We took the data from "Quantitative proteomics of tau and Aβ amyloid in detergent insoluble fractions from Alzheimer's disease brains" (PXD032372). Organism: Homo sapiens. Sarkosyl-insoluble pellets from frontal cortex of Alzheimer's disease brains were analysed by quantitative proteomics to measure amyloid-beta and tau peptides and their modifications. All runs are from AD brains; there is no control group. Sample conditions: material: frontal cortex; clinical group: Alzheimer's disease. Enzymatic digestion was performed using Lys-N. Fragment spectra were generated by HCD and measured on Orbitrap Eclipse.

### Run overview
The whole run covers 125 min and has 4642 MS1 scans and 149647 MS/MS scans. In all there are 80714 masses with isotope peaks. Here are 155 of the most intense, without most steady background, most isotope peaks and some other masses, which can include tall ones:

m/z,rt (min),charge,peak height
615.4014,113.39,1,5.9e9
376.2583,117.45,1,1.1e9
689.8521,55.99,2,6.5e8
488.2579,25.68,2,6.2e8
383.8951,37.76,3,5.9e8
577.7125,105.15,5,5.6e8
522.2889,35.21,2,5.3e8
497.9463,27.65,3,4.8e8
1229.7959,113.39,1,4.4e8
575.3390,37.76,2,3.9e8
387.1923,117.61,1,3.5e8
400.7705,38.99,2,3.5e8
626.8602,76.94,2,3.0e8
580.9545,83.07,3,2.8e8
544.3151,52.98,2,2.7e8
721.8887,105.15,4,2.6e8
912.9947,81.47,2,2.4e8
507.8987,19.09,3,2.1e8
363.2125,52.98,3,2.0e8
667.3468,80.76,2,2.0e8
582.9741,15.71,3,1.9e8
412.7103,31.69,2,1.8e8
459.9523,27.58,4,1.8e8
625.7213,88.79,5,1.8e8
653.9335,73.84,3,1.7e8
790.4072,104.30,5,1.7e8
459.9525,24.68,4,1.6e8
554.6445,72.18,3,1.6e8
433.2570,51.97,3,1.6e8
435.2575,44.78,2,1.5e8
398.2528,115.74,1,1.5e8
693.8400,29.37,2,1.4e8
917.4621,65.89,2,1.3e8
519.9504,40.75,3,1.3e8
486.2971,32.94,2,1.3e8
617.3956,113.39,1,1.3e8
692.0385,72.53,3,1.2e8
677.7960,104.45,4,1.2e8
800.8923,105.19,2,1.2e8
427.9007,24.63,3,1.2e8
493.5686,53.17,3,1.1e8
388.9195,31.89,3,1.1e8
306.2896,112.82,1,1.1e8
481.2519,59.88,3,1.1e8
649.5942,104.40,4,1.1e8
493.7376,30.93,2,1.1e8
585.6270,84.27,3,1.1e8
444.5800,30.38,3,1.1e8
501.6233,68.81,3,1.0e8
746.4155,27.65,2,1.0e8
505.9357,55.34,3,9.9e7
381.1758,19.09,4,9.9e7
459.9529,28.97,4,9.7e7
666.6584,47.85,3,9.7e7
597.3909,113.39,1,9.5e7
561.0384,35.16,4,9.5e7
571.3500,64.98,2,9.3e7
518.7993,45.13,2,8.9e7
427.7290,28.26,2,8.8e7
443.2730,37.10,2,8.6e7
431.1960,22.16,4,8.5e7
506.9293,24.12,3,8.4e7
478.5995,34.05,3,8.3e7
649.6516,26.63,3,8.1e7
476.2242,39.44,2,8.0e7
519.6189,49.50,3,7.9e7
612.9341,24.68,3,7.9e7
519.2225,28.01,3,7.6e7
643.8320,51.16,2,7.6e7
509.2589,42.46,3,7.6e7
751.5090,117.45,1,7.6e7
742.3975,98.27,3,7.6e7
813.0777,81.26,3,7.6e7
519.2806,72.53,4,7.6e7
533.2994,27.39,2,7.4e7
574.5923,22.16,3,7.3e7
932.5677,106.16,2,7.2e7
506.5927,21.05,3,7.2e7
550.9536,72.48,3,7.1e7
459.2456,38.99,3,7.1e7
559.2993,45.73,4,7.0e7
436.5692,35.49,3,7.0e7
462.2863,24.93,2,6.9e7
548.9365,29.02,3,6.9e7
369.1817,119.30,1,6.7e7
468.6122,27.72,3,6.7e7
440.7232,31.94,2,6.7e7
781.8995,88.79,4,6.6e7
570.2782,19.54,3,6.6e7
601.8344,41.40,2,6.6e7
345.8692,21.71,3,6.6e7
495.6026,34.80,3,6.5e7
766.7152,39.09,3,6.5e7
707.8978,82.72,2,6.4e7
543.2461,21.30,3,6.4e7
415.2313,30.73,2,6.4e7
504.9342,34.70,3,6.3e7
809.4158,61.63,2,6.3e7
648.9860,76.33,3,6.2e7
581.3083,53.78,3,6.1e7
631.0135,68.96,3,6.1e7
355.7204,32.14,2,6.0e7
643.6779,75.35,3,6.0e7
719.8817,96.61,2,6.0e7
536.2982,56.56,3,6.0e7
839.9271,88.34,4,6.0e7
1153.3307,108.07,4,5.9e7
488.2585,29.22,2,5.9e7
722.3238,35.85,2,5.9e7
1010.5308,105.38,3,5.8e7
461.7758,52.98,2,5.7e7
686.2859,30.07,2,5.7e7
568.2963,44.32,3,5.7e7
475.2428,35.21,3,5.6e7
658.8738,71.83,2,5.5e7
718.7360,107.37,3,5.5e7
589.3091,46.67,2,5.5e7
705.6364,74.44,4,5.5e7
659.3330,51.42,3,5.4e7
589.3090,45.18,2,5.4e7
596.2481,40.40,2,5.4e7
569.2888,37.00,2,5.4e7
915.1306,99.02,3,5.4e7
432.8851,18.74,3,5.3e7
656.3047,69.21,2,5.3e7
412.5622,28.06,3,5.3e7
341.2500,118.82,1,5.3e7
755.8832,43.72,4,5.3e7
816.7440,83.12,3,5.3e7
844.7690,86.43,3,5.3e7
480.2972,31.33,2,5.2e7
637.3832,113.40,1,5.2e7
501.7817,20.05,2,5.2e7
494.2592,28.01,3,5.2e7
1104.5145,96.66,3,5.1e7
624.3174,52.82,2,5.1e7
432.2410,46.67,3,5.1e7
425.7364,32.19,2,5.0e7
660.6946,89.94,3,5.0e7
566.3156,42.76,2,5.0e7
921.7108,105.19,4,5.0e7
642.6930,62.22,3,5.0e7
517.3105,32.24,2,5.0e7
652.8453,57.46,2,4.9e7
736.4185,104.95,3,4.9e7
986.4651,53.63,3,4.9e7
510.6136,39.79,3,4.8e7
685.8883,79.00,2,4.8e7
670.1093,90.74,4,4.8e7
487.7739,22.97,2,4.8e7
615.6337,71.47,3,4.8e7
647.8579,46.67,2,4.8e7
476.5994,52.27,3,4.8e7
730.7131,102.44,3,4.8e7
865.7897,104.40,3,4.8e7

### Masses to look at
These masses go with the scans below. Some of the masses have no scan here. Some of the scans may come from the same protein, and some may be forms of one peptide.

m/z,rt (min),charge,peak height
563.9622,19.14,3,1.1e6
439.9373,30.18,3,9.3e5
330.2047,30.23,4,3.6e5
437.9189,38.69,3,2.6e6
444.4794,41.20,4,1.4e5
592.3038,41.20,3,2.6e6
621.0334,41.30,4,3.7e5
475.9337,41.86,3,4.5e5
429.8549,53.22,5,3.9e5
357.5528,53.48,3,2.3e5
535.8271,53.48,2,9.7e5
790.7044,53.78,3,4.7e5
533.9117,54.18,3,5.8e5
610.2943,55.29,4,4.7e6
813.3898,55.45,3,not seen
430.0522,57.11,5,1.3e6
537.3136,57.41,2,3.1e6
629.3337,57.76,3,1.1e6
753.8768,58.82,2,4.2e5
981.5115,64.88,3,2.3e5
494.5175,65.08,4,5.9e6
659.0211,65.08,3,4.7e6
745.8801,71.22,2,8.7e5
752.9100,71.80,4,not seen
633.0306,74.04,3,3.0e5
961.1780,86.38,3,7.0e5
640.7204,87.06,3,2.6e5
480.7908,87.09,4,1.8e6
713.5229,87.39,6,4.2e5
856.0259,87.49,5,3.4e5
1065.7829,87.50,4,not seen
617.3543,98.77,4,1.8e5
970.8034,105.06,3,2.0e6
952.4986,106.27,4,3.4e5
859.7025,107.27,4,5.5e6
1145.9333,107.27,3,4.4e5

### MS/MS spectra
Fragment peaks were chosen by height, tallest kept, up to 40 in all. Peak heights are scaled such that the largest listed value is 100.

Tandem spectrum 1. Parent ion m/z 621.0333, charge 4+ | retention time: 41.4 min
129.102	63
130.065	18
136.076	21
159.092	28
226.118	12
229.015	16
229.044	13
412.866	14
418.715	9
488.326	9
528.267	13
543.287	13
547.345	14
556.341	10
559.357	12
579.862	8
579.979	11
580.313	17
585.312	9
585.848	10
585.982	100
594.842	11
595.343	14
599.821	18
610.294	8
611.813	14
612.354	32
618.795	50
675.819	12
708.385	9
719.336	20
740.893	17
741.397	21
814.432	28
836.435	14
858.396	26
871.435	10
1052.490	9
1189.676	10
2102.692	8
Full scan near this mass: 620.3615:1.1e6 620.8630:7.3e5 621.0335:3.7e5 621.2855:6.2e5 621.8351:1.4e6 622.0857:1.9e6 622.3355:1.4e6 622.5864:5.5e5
Fragment assignments:
- y11 2+, 618.795
- imm(W), 159.092
- b8, 858.396
- imm(Y), 136.076
- y13 2+, 719.336
- y7, 836.435
- y11 3+, 412.866
- y12 2+, 675.819
- y7 2+, 418.715
- y9, 1052.490
- y11-NH3 2+, 610.294
Sequence: KTTPEADDWSNPSSEPRDASKY (very likely, 90%)

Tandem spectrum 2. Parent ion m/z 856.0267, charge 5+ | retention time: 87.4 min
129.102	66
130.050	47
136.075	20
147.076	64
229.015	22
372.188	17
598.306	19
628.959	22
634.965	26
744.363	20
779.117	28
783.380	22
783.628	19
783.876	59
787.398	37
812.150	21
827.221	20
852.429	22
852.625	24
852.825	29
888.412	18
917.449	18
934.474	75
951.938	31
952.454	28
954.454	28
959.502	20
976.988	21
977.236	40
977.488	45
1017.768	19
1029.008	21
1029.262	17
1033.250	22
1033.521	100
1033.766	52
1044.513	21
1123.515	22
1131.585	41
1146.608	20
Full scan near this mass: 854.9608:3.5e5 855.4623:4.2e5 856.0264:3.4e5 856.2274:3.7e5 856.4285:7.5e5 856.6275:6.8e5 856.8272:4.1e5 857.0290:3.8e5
Fragment assignments:
- y8, 934.474
- y1, 147.076
- y1-NH3, 130.050
- y7, 787.398
- b17 2+, 951.938
- p-NH3 5+ isotope, 852.825
- b9, 954.454
- b17 3+, 634.965
- p-NH3 5+, 852.625
- b20 2+, 1123.515
- p-H2O 5+, 852.429
- imm(Y), 136.075
- y16 2+, 959.502
- y10, 1146.608
- b11 2+, 598.306
- y8-NH3, 917.449
- y3, 372.188
Sequence: KAC[+57.0215]VVHGSDLKDM[+15.9949]TSEQLDDILKYHTEIVFARTSPQQ (very likely, 90%)

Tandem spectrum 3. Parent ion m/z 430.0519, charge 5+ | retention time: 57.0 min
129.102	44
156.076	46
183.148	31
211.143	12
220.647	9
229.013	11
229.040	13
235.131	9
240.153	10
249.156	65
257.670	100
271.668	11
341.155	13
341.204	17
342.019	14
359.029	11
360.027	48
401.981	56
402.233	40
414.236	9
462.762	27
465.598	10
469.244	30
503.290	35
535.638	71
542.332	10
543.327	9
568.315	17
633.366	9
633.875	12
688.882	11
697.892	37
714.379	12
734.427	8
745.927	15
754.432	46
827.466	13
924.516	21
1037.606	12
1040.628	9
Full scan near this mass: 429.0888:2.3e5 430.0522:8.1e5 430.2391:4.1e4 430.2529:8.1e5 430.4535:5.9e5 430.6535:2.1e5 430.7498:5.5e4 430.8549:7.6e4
Fragment assignments:
- y14 3+, 535.638
- y1, 156.076
- y13 2+, 754.432
- b2 2+, 129.102
- y12 2+, 697.892
- y13 3+, 503.290
- internal-IP-CO, 183.148
- y4, 469.244
- y5, 568.315
- y6 2+, 341.204
- y13-NH3 2+, 745.927
- y3, 341.155
- internal-IP, 211.143
- b5 2+, 271.668
- y12-H2O 2+, 688.882
- y12 3+, 465.598
- b5, 542.332
- internal-KN[+0.9840]GI, 414.236
- y4 2+, 235.131
- y11 2+, 633.366
Sequence: KKN[+0.9840]GIPLELRTVDLVKGQH (very likely, 90%)

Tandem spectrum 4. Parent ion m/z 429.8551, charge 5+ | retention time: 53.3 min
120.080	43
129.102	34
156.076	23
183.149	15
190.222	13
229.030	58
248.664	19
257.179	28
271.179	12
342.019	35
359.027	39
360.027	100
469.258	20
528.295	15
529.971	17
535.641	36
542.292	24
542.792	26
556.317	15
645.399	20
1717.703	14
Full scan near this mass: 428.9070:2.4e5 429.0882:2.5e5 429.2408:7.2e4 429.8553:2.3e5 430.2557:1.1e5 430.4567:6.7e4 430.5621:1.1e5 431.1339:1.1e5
Relative to scan 3, the neutral mass is about 0.98 Da lighter. Recurring here: that scan's b2 2+, y1 and y14 3+. Shifted by that mass, divided by the ion's charge: scan 3's b5 2+ to 271.179.
Fragment assignments:
- y14 3+, 535.641
- b2 2+, 129.102
- y1, 156.076
- b5 2+, 271.179
Sequence: KKNGIPLELRTVDLVKGQH (toss-up, 60%)

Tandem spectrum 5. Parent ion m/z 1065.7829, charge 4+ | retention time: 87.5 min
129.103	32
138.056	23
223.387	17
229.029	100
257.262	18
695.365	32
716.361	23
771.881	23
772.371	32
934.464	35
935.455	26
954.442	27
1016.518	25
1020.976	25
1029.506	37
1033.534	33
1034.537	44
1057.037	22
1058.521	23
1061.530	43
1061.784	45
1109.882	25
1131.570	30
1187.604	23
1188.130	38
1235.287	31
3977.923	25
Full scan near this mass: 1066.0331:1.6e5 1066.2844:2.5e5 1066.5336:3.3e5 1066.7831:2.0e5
Fragment assignments:
- p-NH3 4+ isotope, 1061.784
- p-NH3 4+, 1061.530
- y8, 934.464
- y9, 1033.534
- b6, 695.365
- b9, 954.442
- y9-NH3, 1016.518
- y20 2+, 1187.604
- y6, 716.361
- b14 2+, 771.881
Sequence: KAC[+57.0215]VVHGSDLKDMTSEQLDDILKYHTEIVFARTSPQQ (toss-up, 60%)

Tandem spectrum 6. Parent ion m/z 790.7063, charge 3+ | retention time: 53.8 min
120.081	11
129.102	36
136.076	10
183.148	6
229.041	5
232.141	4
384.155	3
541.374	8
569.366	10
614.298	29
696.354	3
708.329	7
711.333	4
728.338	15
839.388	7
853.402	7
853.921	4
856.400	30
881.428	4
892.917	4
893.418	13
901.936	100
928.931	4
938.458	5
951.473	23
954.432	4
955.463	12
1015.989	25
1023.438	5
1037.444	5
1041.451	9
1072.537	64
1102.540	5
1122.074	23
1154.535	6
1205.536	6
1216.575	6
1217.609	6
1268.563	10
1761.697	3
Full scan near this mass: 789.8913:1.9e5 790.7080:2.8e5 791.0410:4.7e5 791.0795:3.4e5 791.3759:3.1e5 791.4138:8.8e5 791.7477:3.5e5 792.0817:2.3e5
Fragment assignments:
- y7, 856.400
- y5, 614.298
- y6, 728.338
- y8, 955.463
- b2-H2O 2+, 120.081
- imm(Y), 136.076
- b12, 1268.563
- b10, 1041.451
- y7-NH3, 839.388
- b13 2+, 708.329
- y15-H2O 2+, 853.402
- y10, 1216.575
- b11, 1154.535
- y9, 1102.540
- y8-NH3, 938.458
- b10-H2O, 1023.438
- b9, 954.432
Sequence: KQDSSTGSYSINFVQNPNNNR (very likely, 90%)

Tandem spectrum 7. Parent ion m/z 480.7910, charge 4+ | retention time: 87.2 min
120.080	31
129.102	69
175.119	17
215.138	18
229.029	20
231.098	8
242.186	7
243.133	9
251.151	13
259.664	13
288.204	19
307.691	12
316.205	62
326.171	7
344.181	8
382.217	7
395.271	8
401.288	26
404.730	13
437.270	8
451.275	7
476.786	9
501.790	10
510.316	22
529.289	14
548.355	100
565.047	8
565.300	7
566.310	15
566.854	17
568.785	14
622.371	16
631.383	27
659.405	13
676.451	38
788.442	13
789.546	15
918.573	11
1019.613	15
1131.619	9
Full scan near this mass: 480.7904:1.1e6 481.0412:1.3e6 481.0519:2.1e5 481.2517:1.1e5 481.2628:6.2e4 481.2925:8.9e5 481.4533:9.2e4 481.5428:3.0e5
Fragment assignments:
- y4, 548.355
- y5, 676.451
- imm(F), 120.080
- y10 2+, 631.383
- y3, 401.288
- y8 2+, 510.316
- y2, 288.204
- internal-LT, 215.138
- y1, 175.119
- y9 2+, 566.854
- y10-H2O 2+, 622.371
- y6, 789.546
- b9 2+, 566.310
- y8, 1019.613
- b4-NH3, 529.289
- b6, 788.442
- b5, 659.405
- y7, 918.573
- b8 2+, 501.790
- internal-LE, 243.133
- b9, 1131.619
- internal-TE, 231.098
- internal-ELT, 344.181
- y6 2+, 395.271
- b3-NH3, 382.217
- internal-LK, 242.186
- internal-ELT-H2O, 326.171
Sequence: KRNFLELTELKFILR (near certain, 99%)

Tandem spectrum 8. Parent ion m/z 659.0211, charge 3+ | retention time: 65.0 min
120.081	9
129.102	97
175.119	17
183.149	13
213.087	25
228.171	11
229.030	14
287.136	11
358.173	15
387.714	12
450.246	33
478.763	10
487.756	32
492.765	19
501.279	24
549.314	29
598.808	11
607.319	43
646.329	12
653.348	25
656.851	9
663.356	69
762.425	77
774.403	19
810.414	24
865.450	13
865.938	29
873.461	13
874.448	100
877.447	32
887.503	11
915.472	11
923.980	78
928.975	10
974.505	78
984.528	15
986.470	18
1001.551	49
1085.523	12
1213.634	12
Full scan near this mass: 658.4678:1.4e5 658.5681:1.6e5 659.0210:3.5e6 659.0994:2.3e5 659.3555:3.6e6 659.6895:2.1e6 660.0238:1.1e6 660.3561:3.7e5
Fragment assignments:
- y14 2+, 874.448
- y15 2+, 923.980
- y8, 974.505
- y6, 762.425
- y5, 663.356
- b8, 1001.551
- b10 2+, 607.319
- y3, 450.246
- y8 2+, 487.756
- y7, 877.447
- y14-NH3 2+, 865.938
- y4, 549.314
- internal-PD, 213.087
- p-NH3 3+, 653.348
- y13 2+, 810.414
- b8 2+, 501.279
- b8-NH3 2+, 492.765
- y1, 175.119
- b8-NH3, 984.528
- y5-NH3, 646.329
- b6 2+, 387.714
- b10, 1213.634
- y15-NH3 2+, 915.472
- b7, 887.503
- b2, 228.171
- b10-NH3 2+, 598.808
- imm(F), 120.081
- b11 2+, 656.851
Sequence: KVQFRDLNPDVNVFQR (near certain, 99%)

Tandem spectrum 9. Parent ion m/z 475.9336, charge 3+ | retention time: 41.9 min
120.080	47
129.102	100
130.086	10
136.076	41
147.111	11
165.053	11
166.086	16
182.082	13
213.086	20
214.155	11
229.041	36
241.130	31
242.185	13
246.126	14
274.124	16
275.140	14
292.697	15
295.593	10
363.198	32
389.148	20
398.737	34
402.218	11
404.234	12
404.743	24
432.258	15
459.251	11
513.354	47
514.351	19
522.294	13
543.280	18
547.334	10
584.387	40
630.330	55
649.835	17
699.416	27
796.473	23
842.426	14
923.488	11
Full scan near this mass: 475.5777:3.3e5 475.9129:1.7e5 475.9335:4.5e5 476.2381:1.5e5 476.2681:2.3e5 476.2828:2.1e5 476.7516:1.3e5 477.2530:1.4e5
Fragment assignments:
- y1-H2O, 129.102
- b5, 630.330
- y4, 513.354
- y5, 584.387
- y7 2+, 398.737
- y6, 699.416
- y7, 796.473
- internal-C[+57.0215]LD, 389.148
- y5 2+, 292.697
- b2, 242.185
- b3, 402.218
- y1, 147.111
- y1-NH3, 130.086
Sequence: KIC[+57.0215]LDPDAPRIK (near certain, 99%)

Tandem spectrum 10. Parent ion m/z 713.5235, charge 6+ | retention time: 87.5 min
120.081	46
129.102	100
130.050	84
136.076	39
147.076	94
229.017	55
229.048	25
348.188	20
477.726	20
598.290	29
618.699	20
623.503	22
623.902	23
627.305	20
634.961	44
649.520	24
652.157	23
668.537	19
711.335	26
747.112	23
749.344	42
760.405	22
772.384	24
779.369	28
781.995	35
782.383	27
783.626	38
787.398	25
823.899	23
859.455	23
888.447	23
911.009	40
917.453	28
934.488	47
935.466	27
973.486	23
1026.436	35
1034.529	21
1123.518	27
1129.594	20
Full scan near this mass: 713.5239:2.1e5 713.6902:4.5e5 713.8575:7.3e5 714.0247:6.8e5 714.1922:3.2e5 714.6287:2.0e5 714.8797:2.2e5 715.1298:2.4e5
Same neutral mass as scan 2, at another charge and at about the same time. Recurring here: that scan's b17 3+, b20 2+, y1, y7 and y8.
Fragment assignments:
- y1, 147.076
- y1-NH3, 130.050
- y8, 934.488
- imm(F), 120.081
- b17 3+, 634.961
- b20 3+, 749.344
- imm(Y), 136.076
- y8-NH3, 917.453
- b20 2+, 1123.518
- y7, 787.398
- b6 2+, 348.188
- b9 2+, 477.726
- y10-NH3, 1129.594
Sequence: KAC[+57.0215]VVHGSDLKDM[+15.9949]TSEQLDDILKYHTEIVFARTSPQQ (toss-up, 60%)

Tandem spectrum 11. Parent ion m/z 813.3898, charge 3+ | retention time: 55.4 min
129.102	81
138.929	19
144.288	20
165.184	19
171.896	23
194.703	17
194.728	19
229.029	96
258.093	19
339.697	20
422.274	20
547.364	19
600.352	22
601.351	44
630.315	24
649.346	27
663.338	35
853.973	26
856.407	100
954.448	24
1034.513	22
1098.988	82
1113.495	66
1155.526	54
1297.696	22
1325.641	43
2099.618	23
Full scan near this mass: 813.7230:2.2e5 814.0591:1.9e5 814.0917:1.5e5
Fragment assignments:
- y7, 856.407
- y18 2+, 1098.988
- y9, 1113.495
- y19 2+, 1155.526
- b11, 1325.641
- b11 2+, 663.338
- y5, 630.315
- y16 2+, 954.448
Sequence: KIC[+57.0215]EGFRASLYPC[+57.0215]PETPQER (very likely, 90%)

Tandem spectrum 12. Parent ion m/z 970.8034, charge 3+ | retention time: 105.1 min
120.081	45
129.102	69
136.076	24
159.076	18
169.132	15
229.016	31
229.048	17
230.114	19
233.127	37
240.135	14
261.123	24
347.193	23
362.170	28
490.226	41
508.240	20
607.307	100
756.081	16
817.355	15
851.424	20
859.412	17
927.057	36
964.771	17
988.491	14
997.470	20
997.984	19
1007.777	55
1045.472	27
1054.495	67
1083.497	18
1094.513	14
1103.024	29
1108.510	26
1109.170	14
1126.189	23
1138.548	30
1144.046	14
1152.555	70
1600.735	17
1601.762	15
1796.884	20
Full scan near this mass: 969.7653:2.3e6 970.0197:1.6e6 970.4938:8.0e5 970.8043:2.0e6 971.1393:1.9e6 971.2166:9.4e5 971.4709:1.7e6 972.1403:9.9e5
Fragment assignments:
- y6, 607.307
- b19 2+, 1152.555
- b17 2+, 1054.495
- imm(F), 120.081
- b4-H2O, 490.226
- internal-YP-CO, 233.127
- b18 2+, 1103.024
- internal-PYT, 362.170
- b17-H2O 2+, 1045.472
- imm(Y), 136.076
- internal-YP, 261.123
- y4, 347.193
- b16 2+, 997.470
- b7, 851.424
- b4, 508.240
- internal-TGA, 230.114
- internal-TG, 159.076
- b14 2+, 859.412
- b19-NH3 2+, 1144.046
- b18-NH3 2+, 1094.513
- b2-H2O, 240.135
Sequence: KESYPVFYLFRDGDFENPVPYTGAV (very likely, 90%)

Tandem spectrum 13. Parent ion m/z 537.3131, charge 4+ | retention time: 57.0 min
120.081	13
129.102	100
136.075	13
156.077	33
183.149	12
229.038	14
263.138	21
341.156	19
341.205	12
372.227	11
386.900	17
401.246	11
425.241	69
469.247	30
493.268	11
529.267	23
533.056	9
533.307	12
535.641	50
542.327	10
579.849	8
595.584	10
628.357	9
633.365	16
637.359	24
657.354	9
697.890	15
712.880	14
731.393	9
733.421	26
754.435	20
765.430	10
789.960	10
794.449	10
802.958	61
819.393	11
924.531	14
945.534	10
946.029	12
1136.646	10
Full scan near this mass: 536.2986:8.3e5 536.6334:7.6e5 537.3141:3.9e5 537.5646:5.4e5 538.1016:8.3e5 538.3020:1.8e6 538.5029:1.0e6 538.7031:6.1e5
Same neutral mass as scan 3, at another charge and at about the same time. Recurring here: that scan's y1, y3, y4, y6 2+, y11 2+, y12 2+, y13 2+ and y14 3+.
Fragment assignments:
- b2 2+, 129.102
- y14 2+, 802.958
- y14 3+, 535.641
- y1, 156.077
- y4, 469.247
- b13 2+, 733.421
- y13 2+, 754.435
- y3, 341.156
- y11 2+, 633.365
- y12 2+, 697.890
- p-NH3 4+ isotope, 533.307
- y17 2+ isotope, 946.029
- y6 2+, 341.205
- b3, 372.227
- y14-NH3 2+, 794.449
- b5, 542.327
- b14 2+, 789.960
- y17 2+, 945.534
- p-NH3 4+, 533.056
Sequence: KKN[+0.9840]GIPLELRTVDLVKGQH (very likely, 95%)

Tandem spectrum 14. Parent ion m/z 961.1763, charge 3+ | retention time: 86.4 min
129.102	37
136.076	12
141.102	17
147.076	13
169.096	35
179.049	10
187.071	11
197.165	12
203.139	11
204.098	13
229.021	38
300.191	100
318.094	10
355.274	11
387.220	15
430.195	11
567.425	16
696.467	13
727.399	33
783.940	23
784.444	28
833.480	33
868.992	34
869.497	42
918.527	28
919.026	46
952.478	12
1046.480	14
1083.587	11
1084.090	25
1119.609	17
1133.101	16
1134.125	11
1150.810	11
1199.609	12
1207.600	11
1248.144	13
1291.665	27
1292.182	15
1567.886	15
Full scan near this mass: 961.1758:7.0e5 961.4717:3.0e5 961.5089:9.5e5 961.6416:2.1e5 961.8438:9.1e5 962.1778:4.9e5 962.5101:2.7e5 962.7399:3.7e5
Fragment assignments:
- y3, 300.191
- b17 2+ isotope, 919.026
- b16 2+ isotope, 869.497
- internal-PA, 169.096
- b16 2+, 868.992
- b13 2+, 727.399
- b15 2+, 833.480
- b14 2+ isotope, 784.444
- b17 2+, 918.527
- b25 2+, 1291.665
- b21 2+ isotope, 1084.090
- b14 2+, 783.940
- internal-PA-CO, 141.102
- b5, 567.425
- b22 2+, 1133.101
- y4, 387.220
- y11, 1046.480
- b6, 696.467
- b24 2+, 1248.144
- b21 2+, 1083.587
- internal-EG, 187.071
- y24 2+, 1207.600
- b3, 355.274
- y2, 203.139
- internal-N[+0.9840]DS, 318.094
Sequence: KLIIVEGC[+57.0215]QRQGAIVAVTGDGVN[+0.9840]DSPAL (very likely, 90%)

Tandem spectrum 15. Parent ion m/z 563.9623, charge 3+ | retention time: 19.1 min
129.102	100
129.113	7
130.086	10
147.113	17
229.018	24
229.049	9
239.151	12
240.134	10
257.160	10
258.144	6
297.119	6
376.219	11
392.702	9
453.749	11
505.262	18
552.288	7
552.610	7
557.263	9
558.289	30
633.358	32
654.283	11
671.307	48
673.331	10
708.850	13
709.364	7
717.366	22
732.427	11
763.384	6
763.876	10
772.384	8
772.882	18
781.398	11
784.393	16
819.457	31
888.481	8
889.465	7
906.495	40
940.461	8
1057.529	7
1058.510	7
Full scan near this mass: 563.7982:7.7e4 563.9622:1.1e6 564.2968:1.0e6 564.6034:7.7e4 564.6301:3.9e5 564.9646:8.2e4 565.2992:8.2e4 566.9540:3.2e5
Fragment assignments:
- y1-H2O, 129.102
- b6, 671.307
- y8, 906.495
- y5, 633.358
- y7, 819.457
- p-NH3 3+, 558.289
- y13 2+, 717.366
- y4, 505.262
- y14-NH3 2+, 772.882
- y1, 147.113
- b7, 784.393
- y13-NH3 2+, 708.850
- b2-H2O, 239.151
- y6, 732.427
- y3, 376.219
- b6-NH3, 654.283
- y8 2+, 453.749
- y14 2+, 781.398
- y1-NH3, 130.086
- b2, 257.160
- b14-NH3 2+, 763.876
- b2-NH3, 240.134
- b5, 557.263
- b7 2+, 392.702
- b14 2+, 772.384
- y8-H2O, 888.481
- y8-NH3, 889.465
- b10, 1057.529
- y2-NH3, 258.144
- b14-H2O 2+, 763.384
Sequence: KQGQDNLSSVKETQK (near certain, 99%)

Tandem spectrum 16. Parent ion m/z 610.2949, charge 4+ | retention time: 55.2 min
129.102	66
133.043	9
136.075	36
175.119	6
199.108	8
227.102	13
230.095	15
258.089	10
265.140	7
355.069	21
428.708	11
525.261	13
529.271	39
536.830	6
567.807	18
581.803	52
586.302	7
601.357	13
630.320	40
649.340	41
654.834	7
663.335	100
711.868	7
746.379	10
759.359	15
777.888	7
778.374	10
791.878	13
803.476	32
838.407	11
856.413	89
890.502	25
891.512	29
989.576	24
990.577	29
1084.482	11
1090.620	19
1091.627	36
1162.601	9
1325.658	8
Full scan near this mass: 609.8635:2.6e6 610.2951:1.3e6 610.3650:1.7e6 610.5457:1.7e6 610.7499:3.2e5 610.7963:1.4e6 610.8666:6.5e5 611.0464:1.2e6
Same neutral mass as scan 11, at another charge and at about the same time. The peaks in common include scan 11's b11, b11 2+, y5 and y7.
Fragment assignments:
- b11 2+, 663.335
- y7, 856.413
- b10 2+, 581.803
- y5, 630.320
- y4, 529.271
- imm(Y), 136.075
- internal-PC[+57.0215]-CO, 230.095
- y6, 759.359
- internal-PE, 227.102
- b9 2+, 525.261
- b13 2+, 791.878
- y7-H2O, 838.407
- y7 2+, 428.708
- internal-PC[+57.0215], 258.089
- b10, 1162.601
- imm(C(cam)), 133.043
- b11, 1325.658
- internal-TP, 199.108
- b12 2+, 711.868
- y4 2+, 265.140
- y1, 175.119
Sequence: KIC[+57.0215]EGFRASLYPC[+57.0215]PETPQER (very likely, 90%)
Probable co-eluting peptide: KTVSPALISRF/2 at m/z 609.86, with y7 803.476, y8 890.502, y9 989.576, y10 1090.620

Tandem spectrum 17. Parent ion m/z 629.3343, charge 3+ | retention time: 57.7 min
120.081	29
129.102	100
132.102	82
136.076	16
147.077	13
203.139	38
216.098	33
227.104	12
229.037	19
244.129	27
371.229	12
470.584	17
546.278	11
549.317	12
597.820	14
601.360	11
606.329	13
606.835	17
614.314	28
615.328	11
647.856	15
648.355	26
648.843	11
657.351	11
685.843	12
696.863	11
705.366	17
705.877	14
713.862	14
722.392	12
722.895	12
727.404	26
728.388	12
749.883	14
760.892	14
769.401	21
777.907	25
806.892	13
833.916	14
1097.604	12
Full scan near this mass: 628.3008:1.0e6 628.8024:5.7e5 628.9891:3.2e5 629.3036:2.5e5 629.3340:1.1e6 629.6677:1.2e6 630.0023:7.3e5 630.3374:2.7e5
Fragment assignments:
- y1, 132.102
- y2, 203.139
- internal-NT, 216.098
- b5, 614.314
- b6, 727.404
- b11-NH3 2+, 648.355
- b13 2+, 777.907
- b13-NH3 2+, 769.401
- b10 2+ isotope, 606.835
- b12-NH3 2+, 705.366
- b11-H2O 2+, 647.856
- b10-NH3 2+, 597.820
- b14-NH3 2+, 833.916
- y13-NH3 2+, 749.883
- b10 2+, 606.329
- b9, 1097.604
- b3, 371.229
- b9 2+, 549.317
Sequence: KIENELKEINTNQEAL (near certain, 99%)

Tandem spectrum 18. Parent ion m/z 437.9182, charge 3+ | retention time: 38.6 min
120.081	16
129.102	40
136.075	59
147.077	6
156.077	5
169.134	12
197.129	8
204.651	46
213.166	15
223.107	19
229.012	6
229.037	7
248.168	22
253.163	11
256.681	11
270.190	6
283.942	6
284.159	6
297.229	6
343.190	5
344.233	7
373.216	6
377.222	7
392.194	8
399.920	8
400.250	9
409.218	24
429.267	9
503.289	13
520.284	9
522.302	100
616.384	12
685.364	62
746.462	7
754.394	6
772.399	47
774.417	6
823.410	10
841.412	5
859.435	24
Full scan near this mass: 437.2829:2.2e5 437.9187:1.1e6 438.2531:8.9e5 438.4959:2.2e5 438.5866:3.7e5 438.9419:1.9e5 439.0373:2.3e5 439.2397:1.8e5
Fragment assignments:
- y4, 522.302
- y5, 685.364
- imm(Y), 136.075
- y6, 772.399
- b2 2+, 129.102
- y7, 859.435
- y3, 409.218
- imm(F), 120.081
- internal-PV-CO, 169.134
- internal-SYLR, 520.284
- y3-NH3, 392.194
- internal-PV, 197.129
- internal-PVS, 284.159
- y6-H2O, 754.394
- internal-LR, 270.190
- y7-H2O, 841.412
- y5 2+, 343.190
Sequence: KKPVSSYLRFS (near certain, 99%)

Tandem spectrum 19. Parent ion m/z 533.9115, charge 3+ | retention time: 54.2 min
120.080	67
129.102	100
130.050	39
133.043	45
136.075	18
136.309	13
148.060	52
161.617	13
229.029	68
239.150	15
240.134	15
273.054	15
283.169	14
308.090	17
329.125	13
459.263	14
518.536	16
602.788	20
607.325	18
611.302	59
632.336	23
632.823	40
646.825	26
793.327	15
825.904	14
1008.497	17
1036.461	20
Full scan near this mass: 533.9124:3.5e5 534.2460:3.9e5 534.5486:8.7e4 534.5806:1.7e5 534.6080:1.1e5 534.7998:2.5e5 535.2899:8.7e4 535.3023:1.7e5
Fragment assignments:
- b2-H2O 2+, 120.080
- b10 2+, 611.302
- y1, 148.060
- imm(C(cam)), 133.043
- y1-H2O, 130.050
- b11 2+, 646.825
- b5, 632.336
- b10-NH3 2+, 602.788
- y2, 308.090
- b2-NH3, 240.134
- b2-H2O, 239.150
Sequence: KQFLDFGRDNAC[+57.0215]E (very likely, 90%)

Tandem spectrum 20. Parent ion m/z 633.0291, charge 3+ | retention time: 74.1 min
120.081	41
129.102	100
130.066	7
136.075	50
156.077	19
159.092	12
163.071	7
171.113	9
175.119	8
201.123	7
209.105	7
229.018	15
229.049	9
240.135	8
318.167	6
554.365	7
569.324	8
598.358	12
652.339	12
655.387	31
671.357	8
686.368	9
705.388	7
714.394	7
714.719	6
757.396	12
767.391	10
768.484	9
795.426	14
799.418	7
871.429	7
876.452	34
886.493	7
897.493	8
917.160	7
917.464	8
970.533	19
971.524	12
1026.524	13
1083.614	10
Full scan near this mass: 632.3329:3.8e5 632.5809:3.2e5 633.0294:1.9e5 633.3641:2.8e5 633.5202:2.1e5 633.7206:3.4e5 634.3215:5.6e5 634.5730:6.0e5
Fragment assignments:
- y7, 655.387
- y10, 970.533
- y6, 598.358
- y11, 1083.614
- y8, 768.484
- b6, 686.368
- b2-H2O, 240.135
- y1, 175.119
Sequence: KEDLSIKISDLGGGVPLR (very likely, 90%)

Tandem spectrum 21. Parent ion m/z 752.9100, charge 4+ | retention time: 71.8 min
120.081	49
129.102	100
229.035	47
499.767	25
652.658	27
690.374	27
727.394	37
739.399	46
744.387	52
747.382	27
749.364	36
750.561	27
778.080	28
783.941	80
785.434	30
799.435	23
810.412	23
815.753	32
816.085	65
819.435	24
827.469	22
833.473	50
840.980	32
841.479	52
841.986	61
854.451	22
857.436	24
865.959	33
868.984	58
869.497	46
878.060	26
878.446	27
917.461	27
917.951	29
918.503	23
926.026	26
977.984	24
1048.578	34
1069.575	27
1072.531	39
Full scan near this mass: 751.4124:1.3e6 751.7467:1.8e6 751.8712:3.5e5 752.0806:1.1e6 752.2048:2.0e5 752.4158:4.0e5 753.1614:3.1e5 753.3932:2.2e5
Relative to scan 14, this peptide measures about 127.10 Da heavier. Shared peaks include scan 14's b13 2+, b14 2+, b15 2+ and b16 2+.
Fragment assignments:
- y1-H2O, 129.102
- b14 2+, 783.941
- b16 2+, 868.984
- y7, 744.387
- b15 2+, 833.473
- y11, 1072.531
- b13 2+, 727.394
- y21 2+, 1048.578
Sequence: KLIIVEGC[+57.0215]QRQGAIVAVTGDGVNDSPALK (very likely, 90%)

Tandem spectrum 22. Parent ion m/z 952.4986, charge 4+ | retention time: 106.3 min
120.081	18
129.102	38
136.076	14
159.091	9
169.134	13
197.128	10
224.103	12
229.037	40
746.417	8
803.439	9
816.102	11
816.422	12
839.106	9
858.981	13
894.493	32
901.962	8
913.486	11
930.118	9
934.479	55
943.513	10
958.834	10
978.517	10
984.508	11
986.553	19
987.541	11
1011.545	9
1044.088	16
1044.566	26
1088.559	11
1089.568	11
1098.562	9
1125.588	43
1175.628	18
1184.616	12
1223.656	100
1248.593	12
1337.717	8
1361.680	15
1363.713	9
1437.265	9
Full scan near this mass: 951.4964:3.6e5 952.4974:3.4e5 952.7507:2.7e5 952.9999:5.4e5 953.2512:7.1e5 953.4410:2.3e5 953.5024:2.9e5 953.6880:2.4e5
Fragment assignments:
- y23 2+, 1223.656
- b9, 934.479
- y21 2+, 1125.588
- y17 2+, 894.493
- y19 2+, 986.553
- imm(F), 120.081
- b13, 1361.680
- imm(Y), 136.076
- y16 2+, 858.981
- internal-PV-CO, 169.134
- b12, 1248.593
- b11 isotope, 1089.568
- b11, 1088.559
- y23 3+, 816.102
- internal-PV, 197.128
- y27 2+, 1437.265
- b8, 803.439
- b7, 746.417
Sequence: KGQGVYLGMPGC[+57.0215]LPVYDALAGEFIRASGVEARQALL (very likely, 90%)

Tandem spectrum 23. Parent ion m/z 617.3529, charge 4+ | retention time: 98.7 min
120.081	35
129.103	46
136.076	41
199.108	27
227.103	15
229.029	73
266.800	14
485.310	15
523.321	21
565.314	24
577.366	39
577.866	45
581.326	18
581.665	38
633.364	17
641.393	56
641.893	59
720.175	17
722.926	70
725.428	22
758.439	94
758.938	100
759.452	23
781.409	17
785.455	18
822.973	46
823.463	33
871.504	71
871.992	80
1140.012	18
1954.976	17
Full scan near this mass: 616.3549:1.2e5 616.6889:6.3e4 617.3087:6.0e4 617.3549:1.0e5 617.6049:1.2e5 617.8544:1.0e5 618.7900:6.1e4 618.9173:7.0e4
Fragment assignments:
- y13 2+ isotope, 758.938
- y13 2+, 758.439
- y15 2+, 871.504
- y12 2+, 722.926
- y11 2+ isotope, 641.893
- y11 2+, 641.393
- y14 2+, 822.973
- y10 2+ isotope, 577.866
- imm(Y), 136.076
- y10 2+, 577.366
- b7, 725.428
- b5-H2O, 523.321
- y15 3+, 581.326
Sequence: KTLPTPSPEAYQAMLLRIARIP (very likely, 90%)

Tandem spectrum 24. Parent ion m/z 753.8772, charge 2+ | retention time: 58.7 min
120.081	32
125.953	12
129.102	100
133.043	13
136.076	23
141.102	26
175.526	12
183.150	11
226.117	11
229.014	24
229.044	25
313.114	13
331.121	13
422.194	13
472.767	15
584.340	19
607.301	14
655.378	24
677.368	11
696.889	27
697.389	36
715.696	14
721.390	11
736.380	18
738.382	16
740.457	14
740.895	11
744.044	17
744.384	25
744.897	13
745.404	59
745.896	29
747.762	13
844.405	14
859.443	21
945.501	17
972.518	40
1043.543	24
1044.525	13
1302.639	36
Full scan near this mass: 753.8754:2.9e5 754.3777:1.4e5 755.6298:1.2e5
Fragment assignments:
- b10, 972.518
- b14, 1302.639
- b7, 655.378
- b9, 859.443
- b6, 584.340
Sequence: KADIGVAM[+15.9949]GIAGSDVS (very likely, 90%)

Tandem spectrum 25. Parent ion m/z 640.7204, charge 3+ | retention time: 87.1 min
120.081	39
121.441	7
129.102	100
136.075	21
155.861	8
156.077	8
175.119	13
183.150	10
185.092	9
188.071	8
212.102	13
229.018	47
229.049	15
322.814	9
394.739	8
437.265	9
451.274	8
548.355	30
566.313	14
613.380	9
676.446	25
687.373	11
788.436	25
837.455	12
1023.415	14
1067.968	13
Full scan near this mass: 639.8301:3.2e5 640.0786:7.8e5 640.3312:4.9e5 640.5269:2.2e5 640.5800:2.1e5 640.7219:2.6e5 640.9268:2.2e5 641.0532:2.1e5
The same neutral mass as scan 7, in a different charge state and at about the same time. Recurring here: that scan's b6, b9 2+, y1, y4 and y5.
Fragment assignments:
- imm(F), 120.081
- y4, 548.355
- y5, 676.446
- b6, 788.436
- b9 2+, 566.313
- y1, 175.119
- b7 2+, 451.274
Sequence: KRNFLELTELKFILR (very likely, 90%)

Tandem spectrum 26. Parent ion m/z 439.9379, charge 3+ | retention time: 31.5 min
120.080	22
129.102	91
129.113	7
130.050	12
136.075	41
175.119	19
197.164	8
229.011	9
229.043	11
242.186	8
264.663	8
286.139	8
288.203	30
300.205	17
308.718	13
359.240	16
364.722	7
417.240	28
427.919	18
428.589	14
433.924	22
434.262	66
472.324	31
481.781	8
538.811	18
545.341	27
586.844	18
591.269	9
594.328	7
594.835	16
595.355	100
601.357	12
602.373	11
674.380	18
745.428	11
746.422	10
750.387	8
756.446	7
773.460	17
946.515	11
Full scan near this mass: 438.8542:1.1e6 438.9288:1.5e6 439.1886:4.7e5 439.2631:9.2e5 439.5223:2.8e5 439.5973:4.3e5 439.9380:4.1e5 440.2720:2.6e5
Fragment assignments:
- y9 2+, 595.355
- p-NH3 3+, 434.262
- y2, 288.203
- y3, 417.240
- y4, 545.341
- imm(F), 120.080
- y1, 175.119
- y9-NH3 2+, 586.844
- y5, 674.380
- y8 2+, 538.811
- b6, 773.460
- b2, 242.186
- b4-NH3 2+, 264.663
- b6-NH3, 756.446
- imm(R), 129.113
Sequence: KLRFVEKEIR (near certain, 99%)

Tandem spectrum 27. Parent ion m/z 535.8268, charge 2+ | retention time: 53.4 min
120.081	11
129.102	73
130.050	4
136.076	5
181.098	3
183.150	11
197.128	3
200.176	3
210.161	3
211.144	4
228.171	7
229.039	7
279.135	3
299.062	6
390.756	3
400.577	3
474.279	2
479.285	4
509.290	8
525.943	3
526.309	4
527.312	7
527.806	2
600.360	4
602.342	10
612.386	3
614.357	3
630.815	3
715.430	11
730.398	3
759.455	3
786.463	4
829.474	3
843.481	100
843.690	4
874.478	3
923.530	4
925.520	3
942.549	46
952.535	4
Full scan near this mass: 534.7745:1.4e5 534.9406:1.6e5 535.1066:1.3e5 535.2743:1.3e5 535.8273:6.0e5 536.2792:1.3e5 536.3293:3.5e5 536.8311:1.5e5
Fragment assignments:
- y7, 843.481
- y8, 942.549
- y5, 715.430
- y4, 602.342
- p-NH3 2+, 527.312
- b2, 228.171
- y6, 786.463
- b2-NH3, 211.144
- a2, 200.176
- b2-H2O, 210.161
- y8-NH3, 925.520
- y3, 474.279
Sequence: KVGAIQRWL (near certain, 99%)

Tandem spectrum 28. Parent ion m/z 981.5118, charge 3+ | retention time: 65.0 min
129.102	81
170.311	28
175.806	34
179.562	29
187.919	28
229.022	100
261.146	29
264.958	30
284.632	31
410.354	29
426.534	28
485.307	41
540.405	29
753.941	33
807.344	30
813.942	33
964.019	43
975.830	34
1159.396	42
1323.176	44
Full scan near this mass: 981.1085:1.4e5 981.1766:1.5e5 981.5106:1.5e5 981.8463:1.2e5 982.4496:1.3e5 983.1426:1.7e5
Fragment assignments: no ion series assigned
Sequence: none found

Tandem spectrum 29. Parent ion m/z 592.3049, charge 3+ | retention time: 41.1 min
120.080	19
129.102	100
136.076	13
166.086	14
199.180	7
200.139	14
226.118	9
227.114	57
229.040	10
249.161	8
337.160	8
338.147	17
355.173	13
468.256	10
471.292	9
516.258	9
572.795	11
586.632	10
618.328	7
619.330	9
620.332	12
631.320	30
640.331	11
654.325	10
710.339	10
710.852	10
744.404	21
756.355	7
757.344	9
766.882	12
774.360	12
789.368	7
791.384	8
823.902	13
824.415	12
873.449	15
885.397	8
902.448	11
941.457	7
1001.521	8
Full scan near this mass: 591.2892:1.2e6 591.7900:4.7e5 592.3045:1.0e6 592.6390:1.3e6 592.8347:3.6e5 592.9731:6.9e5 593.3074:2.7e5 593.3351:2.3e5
Fragment assignments:
- y2, 227.114
- y5, 631.320
- y6, 744.404
- y3-NH3, 338.147
- y7, 873.449
- y3, 355.173
- y14 2+, 823.902
- imm(Y), 136.076
- b7, 774.360
- y13 2+, 766.882
- b10 2+, 572.795
- b8, 902.448
- p-NH3 3+, 586.632
- y12 2+, 710.339
- y4, 468.256
- b11 2+, 654.325
- b7-NH3, 757.344
- b9 2+, 516.258
- b2-NH3, 226.118
- y3-H2O, 337.160
- b7-H2O, 756.355
Sequence: KNLSDSEKELYIQHA (near certain, 99%)

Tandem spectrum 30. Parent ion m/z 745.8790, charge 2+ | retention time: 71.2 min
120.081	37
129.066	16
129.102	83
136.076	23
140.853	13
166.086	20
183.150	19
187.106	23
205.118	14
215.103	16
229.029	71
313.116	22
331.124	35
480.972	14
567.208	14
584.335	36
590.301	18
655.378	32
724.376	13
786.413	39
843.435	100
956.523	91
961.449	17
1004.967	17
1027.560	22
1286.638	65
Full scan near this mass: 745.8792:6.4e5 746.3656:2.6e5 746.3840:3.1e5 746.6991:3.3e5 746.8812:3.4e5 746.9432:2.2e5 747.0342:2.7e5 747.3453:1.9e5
Compared with scan 24, the neutral mass is about 16.00 Da lighter. Recurring here: scan 24's b6 and b7. Shifted by that mass: scan 24's b9 to 843.435, b10 to 956.523, b14 to 1286.638.
Fragment assignments:
- b9, 843.435
- b10, 956.523
- b14, 1286.638
- b8, 786.413
- b6, 584.335
- internal-AGSD, 331.124
- b7, 655.378
- y2-H2O, 187.106
- b11, 1027.560
- internal-DV, 215.103
- internal-AG, 129.066
- y2, 205.118
Sequence: KADIGVAMGIAGSDVS (very likely, 90%)

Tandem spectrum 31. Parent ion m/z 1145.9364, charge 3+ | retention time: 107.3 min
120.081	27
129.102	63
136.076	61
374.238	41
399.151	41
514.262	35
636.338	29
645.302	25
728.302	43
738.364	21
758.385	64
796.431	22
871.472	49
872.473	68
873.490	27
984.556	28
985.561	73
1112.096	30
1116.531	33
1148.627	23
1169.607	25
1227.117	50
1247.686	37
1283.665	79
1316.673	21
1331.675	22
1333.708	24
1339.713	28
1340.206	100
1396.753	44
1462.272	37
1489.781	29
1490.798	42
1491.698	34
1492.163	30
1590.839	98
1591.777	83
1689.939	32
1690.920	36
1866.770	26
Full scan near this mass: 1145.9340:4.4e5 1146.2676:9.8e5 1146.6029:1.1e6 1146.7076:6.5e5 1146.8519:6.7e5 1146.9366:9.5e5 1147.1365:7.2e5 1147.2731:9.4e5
Fragment assignments:
- y14, 1590.839
- b7, 758.385
- y1-H2O, 129.102
- b8, 871.472
- y3, 374.238
- b5, 514.262
- y15, 1689.939
- y5, 636.338
- y13, 1489.781
- y24 2+, 1339.713
- b9, 984.556
- b2-H2O 2+, 120.081
- b6, 645.302
- y11, 1333.708
- b13 2+, 738.364
- y11-NH3, 1316.673
Sequence: KQAADMILLDDNFASIVTGVEEGRLIFDNLK (very likely, 90%)

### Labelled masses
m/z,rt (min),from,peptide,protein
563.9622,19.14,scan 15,KQGQDNLSSVKETQK,ERP29
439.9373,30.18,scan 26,KLRFVEKEIR,ATP6V0A1
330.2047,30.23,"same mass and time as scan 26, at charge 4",KLRFVEKEIR,ATP6V0A1
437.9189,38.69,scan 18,KKPVSSYLRFS,TFAM
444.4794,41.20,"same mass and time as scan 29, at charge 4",KNLSDSEKELYIQHA,TFAM
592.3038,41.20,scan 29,KNLSDSEKELYIQHA,TFAM
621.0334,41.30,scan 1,KTTPEADDWSNPSSEPRDASKY,PDK3
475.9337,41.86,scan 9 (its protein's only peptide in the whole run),KIC[+57.0215]LDPDAPRIK,PPBP (rests on one peptide)
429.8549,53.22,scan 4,KKNGIPLELRTVDLVKGQH (uncertain),"GSTT2B (or a close relative), if the peptide is right"
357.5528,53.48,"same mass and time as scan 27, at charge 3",KVGAIQRWL,ERP29
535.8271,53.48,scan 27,KVGAIQRWL,ERP29
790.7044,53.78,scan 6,KQDSSTGSYSINFVQNPNNNR,TTC1
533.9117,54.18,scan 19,KQFLDFGRDNAC[+57.0215]E,PDK3
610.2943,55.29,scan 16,KIC[+57.0215]EGFRASLYPC[+57.0215]PETPQER,ATP6V0A1
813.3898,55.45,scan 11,KIC[+57.0215]EGFRASLYPC[+57.0215]PETPQER,ATP6V0A1
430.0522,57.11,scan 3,KKN[+0.9840]GIPLELRTVDLVKGQH,GSTT2B (or a close relative)
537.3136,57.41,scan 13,KKN[+0.9840]GIPLELRTVDLVKGQH,GSTT2B (or a close relative)
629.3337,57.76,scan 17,KIENELKEINTNQEAL,ATP6V0A1
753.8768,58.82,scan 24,KADIGVAM[+15.9949]GIAGSDVS,ATP1A1 (or a close relative)
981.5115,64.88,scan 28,unknown,-
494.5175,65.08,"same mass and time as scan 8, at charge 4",KVQFRDLNPDVNVFQR,ATP6V0A1
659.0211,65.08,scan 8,KVQFRDLNPDVNVFQR,ATP6V0A1
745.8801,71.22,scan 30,KADIGVAMGIAGSDVS,ATP1A1 (or a close relative)
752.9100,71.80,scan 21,KLIIVEGC[+57.0215]QRQGAIVAVTGDGVNDSPALK,ATP1A1 (or a close relative)
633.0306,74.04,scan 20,KEDLSIKISDLGGGVPLR,PDK3
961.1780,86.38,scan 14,KLIIVEGC[+57.0215]QRQGAIVAVTGDGVN[+0.9840]DSPAL,ATP1A1 (or a close relative)
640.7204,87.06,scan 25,KRNFLELTELKFILR,ATP6V0A1
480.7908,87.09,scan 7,KRNFLELTELKFILR,ATP6V0A1
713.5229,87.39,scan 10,KAC[+57.0215]VVHGSDLKDM[+15.9949]TSEQLDDILKYHTEIVFARTSPQQ (uncertain),"ATP1A1, if the peptide is right"
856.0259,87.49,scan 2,KAC[+57.0215]VVHGSDLKDM[+15.9949]TSEQLDDILKYHTEIVFARTSPQQ,ATP1A1
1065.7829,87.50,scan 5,KAC[+57.0215]VVHGSDLKDMTSEQLDDILKYHTEIVFARTSPQQ (uncertain),"ATP1A1, if the peptide is right"
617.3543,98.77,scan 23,KTLPTPSPEAYQAMLLRIARIP,GSTT2B (or a close relative)
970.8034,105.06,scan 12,KESYPVFYLFRDGDFENPVPYTGAV,ERP29
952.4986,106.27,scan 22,KGQGVYLGMPGC[+57.0215]LPVYDALAGEFIRASGVEARQALL,ERP29
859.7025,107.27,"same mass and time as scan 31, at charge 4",KQAADMILLDDNFASIVTGVEEGRLIFDNLK,ATP1A1 (or a close relative)
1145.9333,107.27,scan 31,KQAADMILLDDNFASIVTGVEEGRLIFDNLK,ATP1A1 (or a close relative)

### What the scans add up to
- Scans 1, 19 and 20: 3 peptides of [Pyruvate dehydrogenase (acetyl-transferring)] kinase isozyme 3, mitochondrial (PDK3, Q15120). These scans cover residues 30-42, 278-295 and 381-402 of its 406 residues.
- Scans 2, 14, 21, 24, 30 and 31: 5 peptides of Sodium/potassium-transporting ATPase subunit alpha-1 (ATP1A1, P05023). These scans cover residues 661-773 of its 1023 residues. 4 of the peptides could also come from a close relative. Scans 5 and 10 may belong here too.
- Scans 3, 13 and 23: 2 peptides of Glutathione S-transferase theta-2B (GSTT2B, P0CG30). These scans cover residues 22-40 and 223-244 of its 244 residues. Each could also come from a close relative. Scan 4 may belong here too.
- Scans 7, 8, 11, 16, 17, 25 and 26: 5 peptides of V-type proton ATPase 116 kDa subunit a 1 (ATP6V0A1, Q93050). These scans cover residues 34-49, 64-73, 103-133 and 235-254 of its 837 residues.
- Scans 12, 15, 22 and 27: 4 peptides of Endoplasmic reticulum resident protein 29 (ERP29, P30040). These scans cover residues 112-196 of its 261 residues.
- Scans 18 and 29: 2 peptides of Transcription factor A, mitochondrial (TFAM, Q00059). These scans cover residues 51-61 and 190-204 of its 246 residues.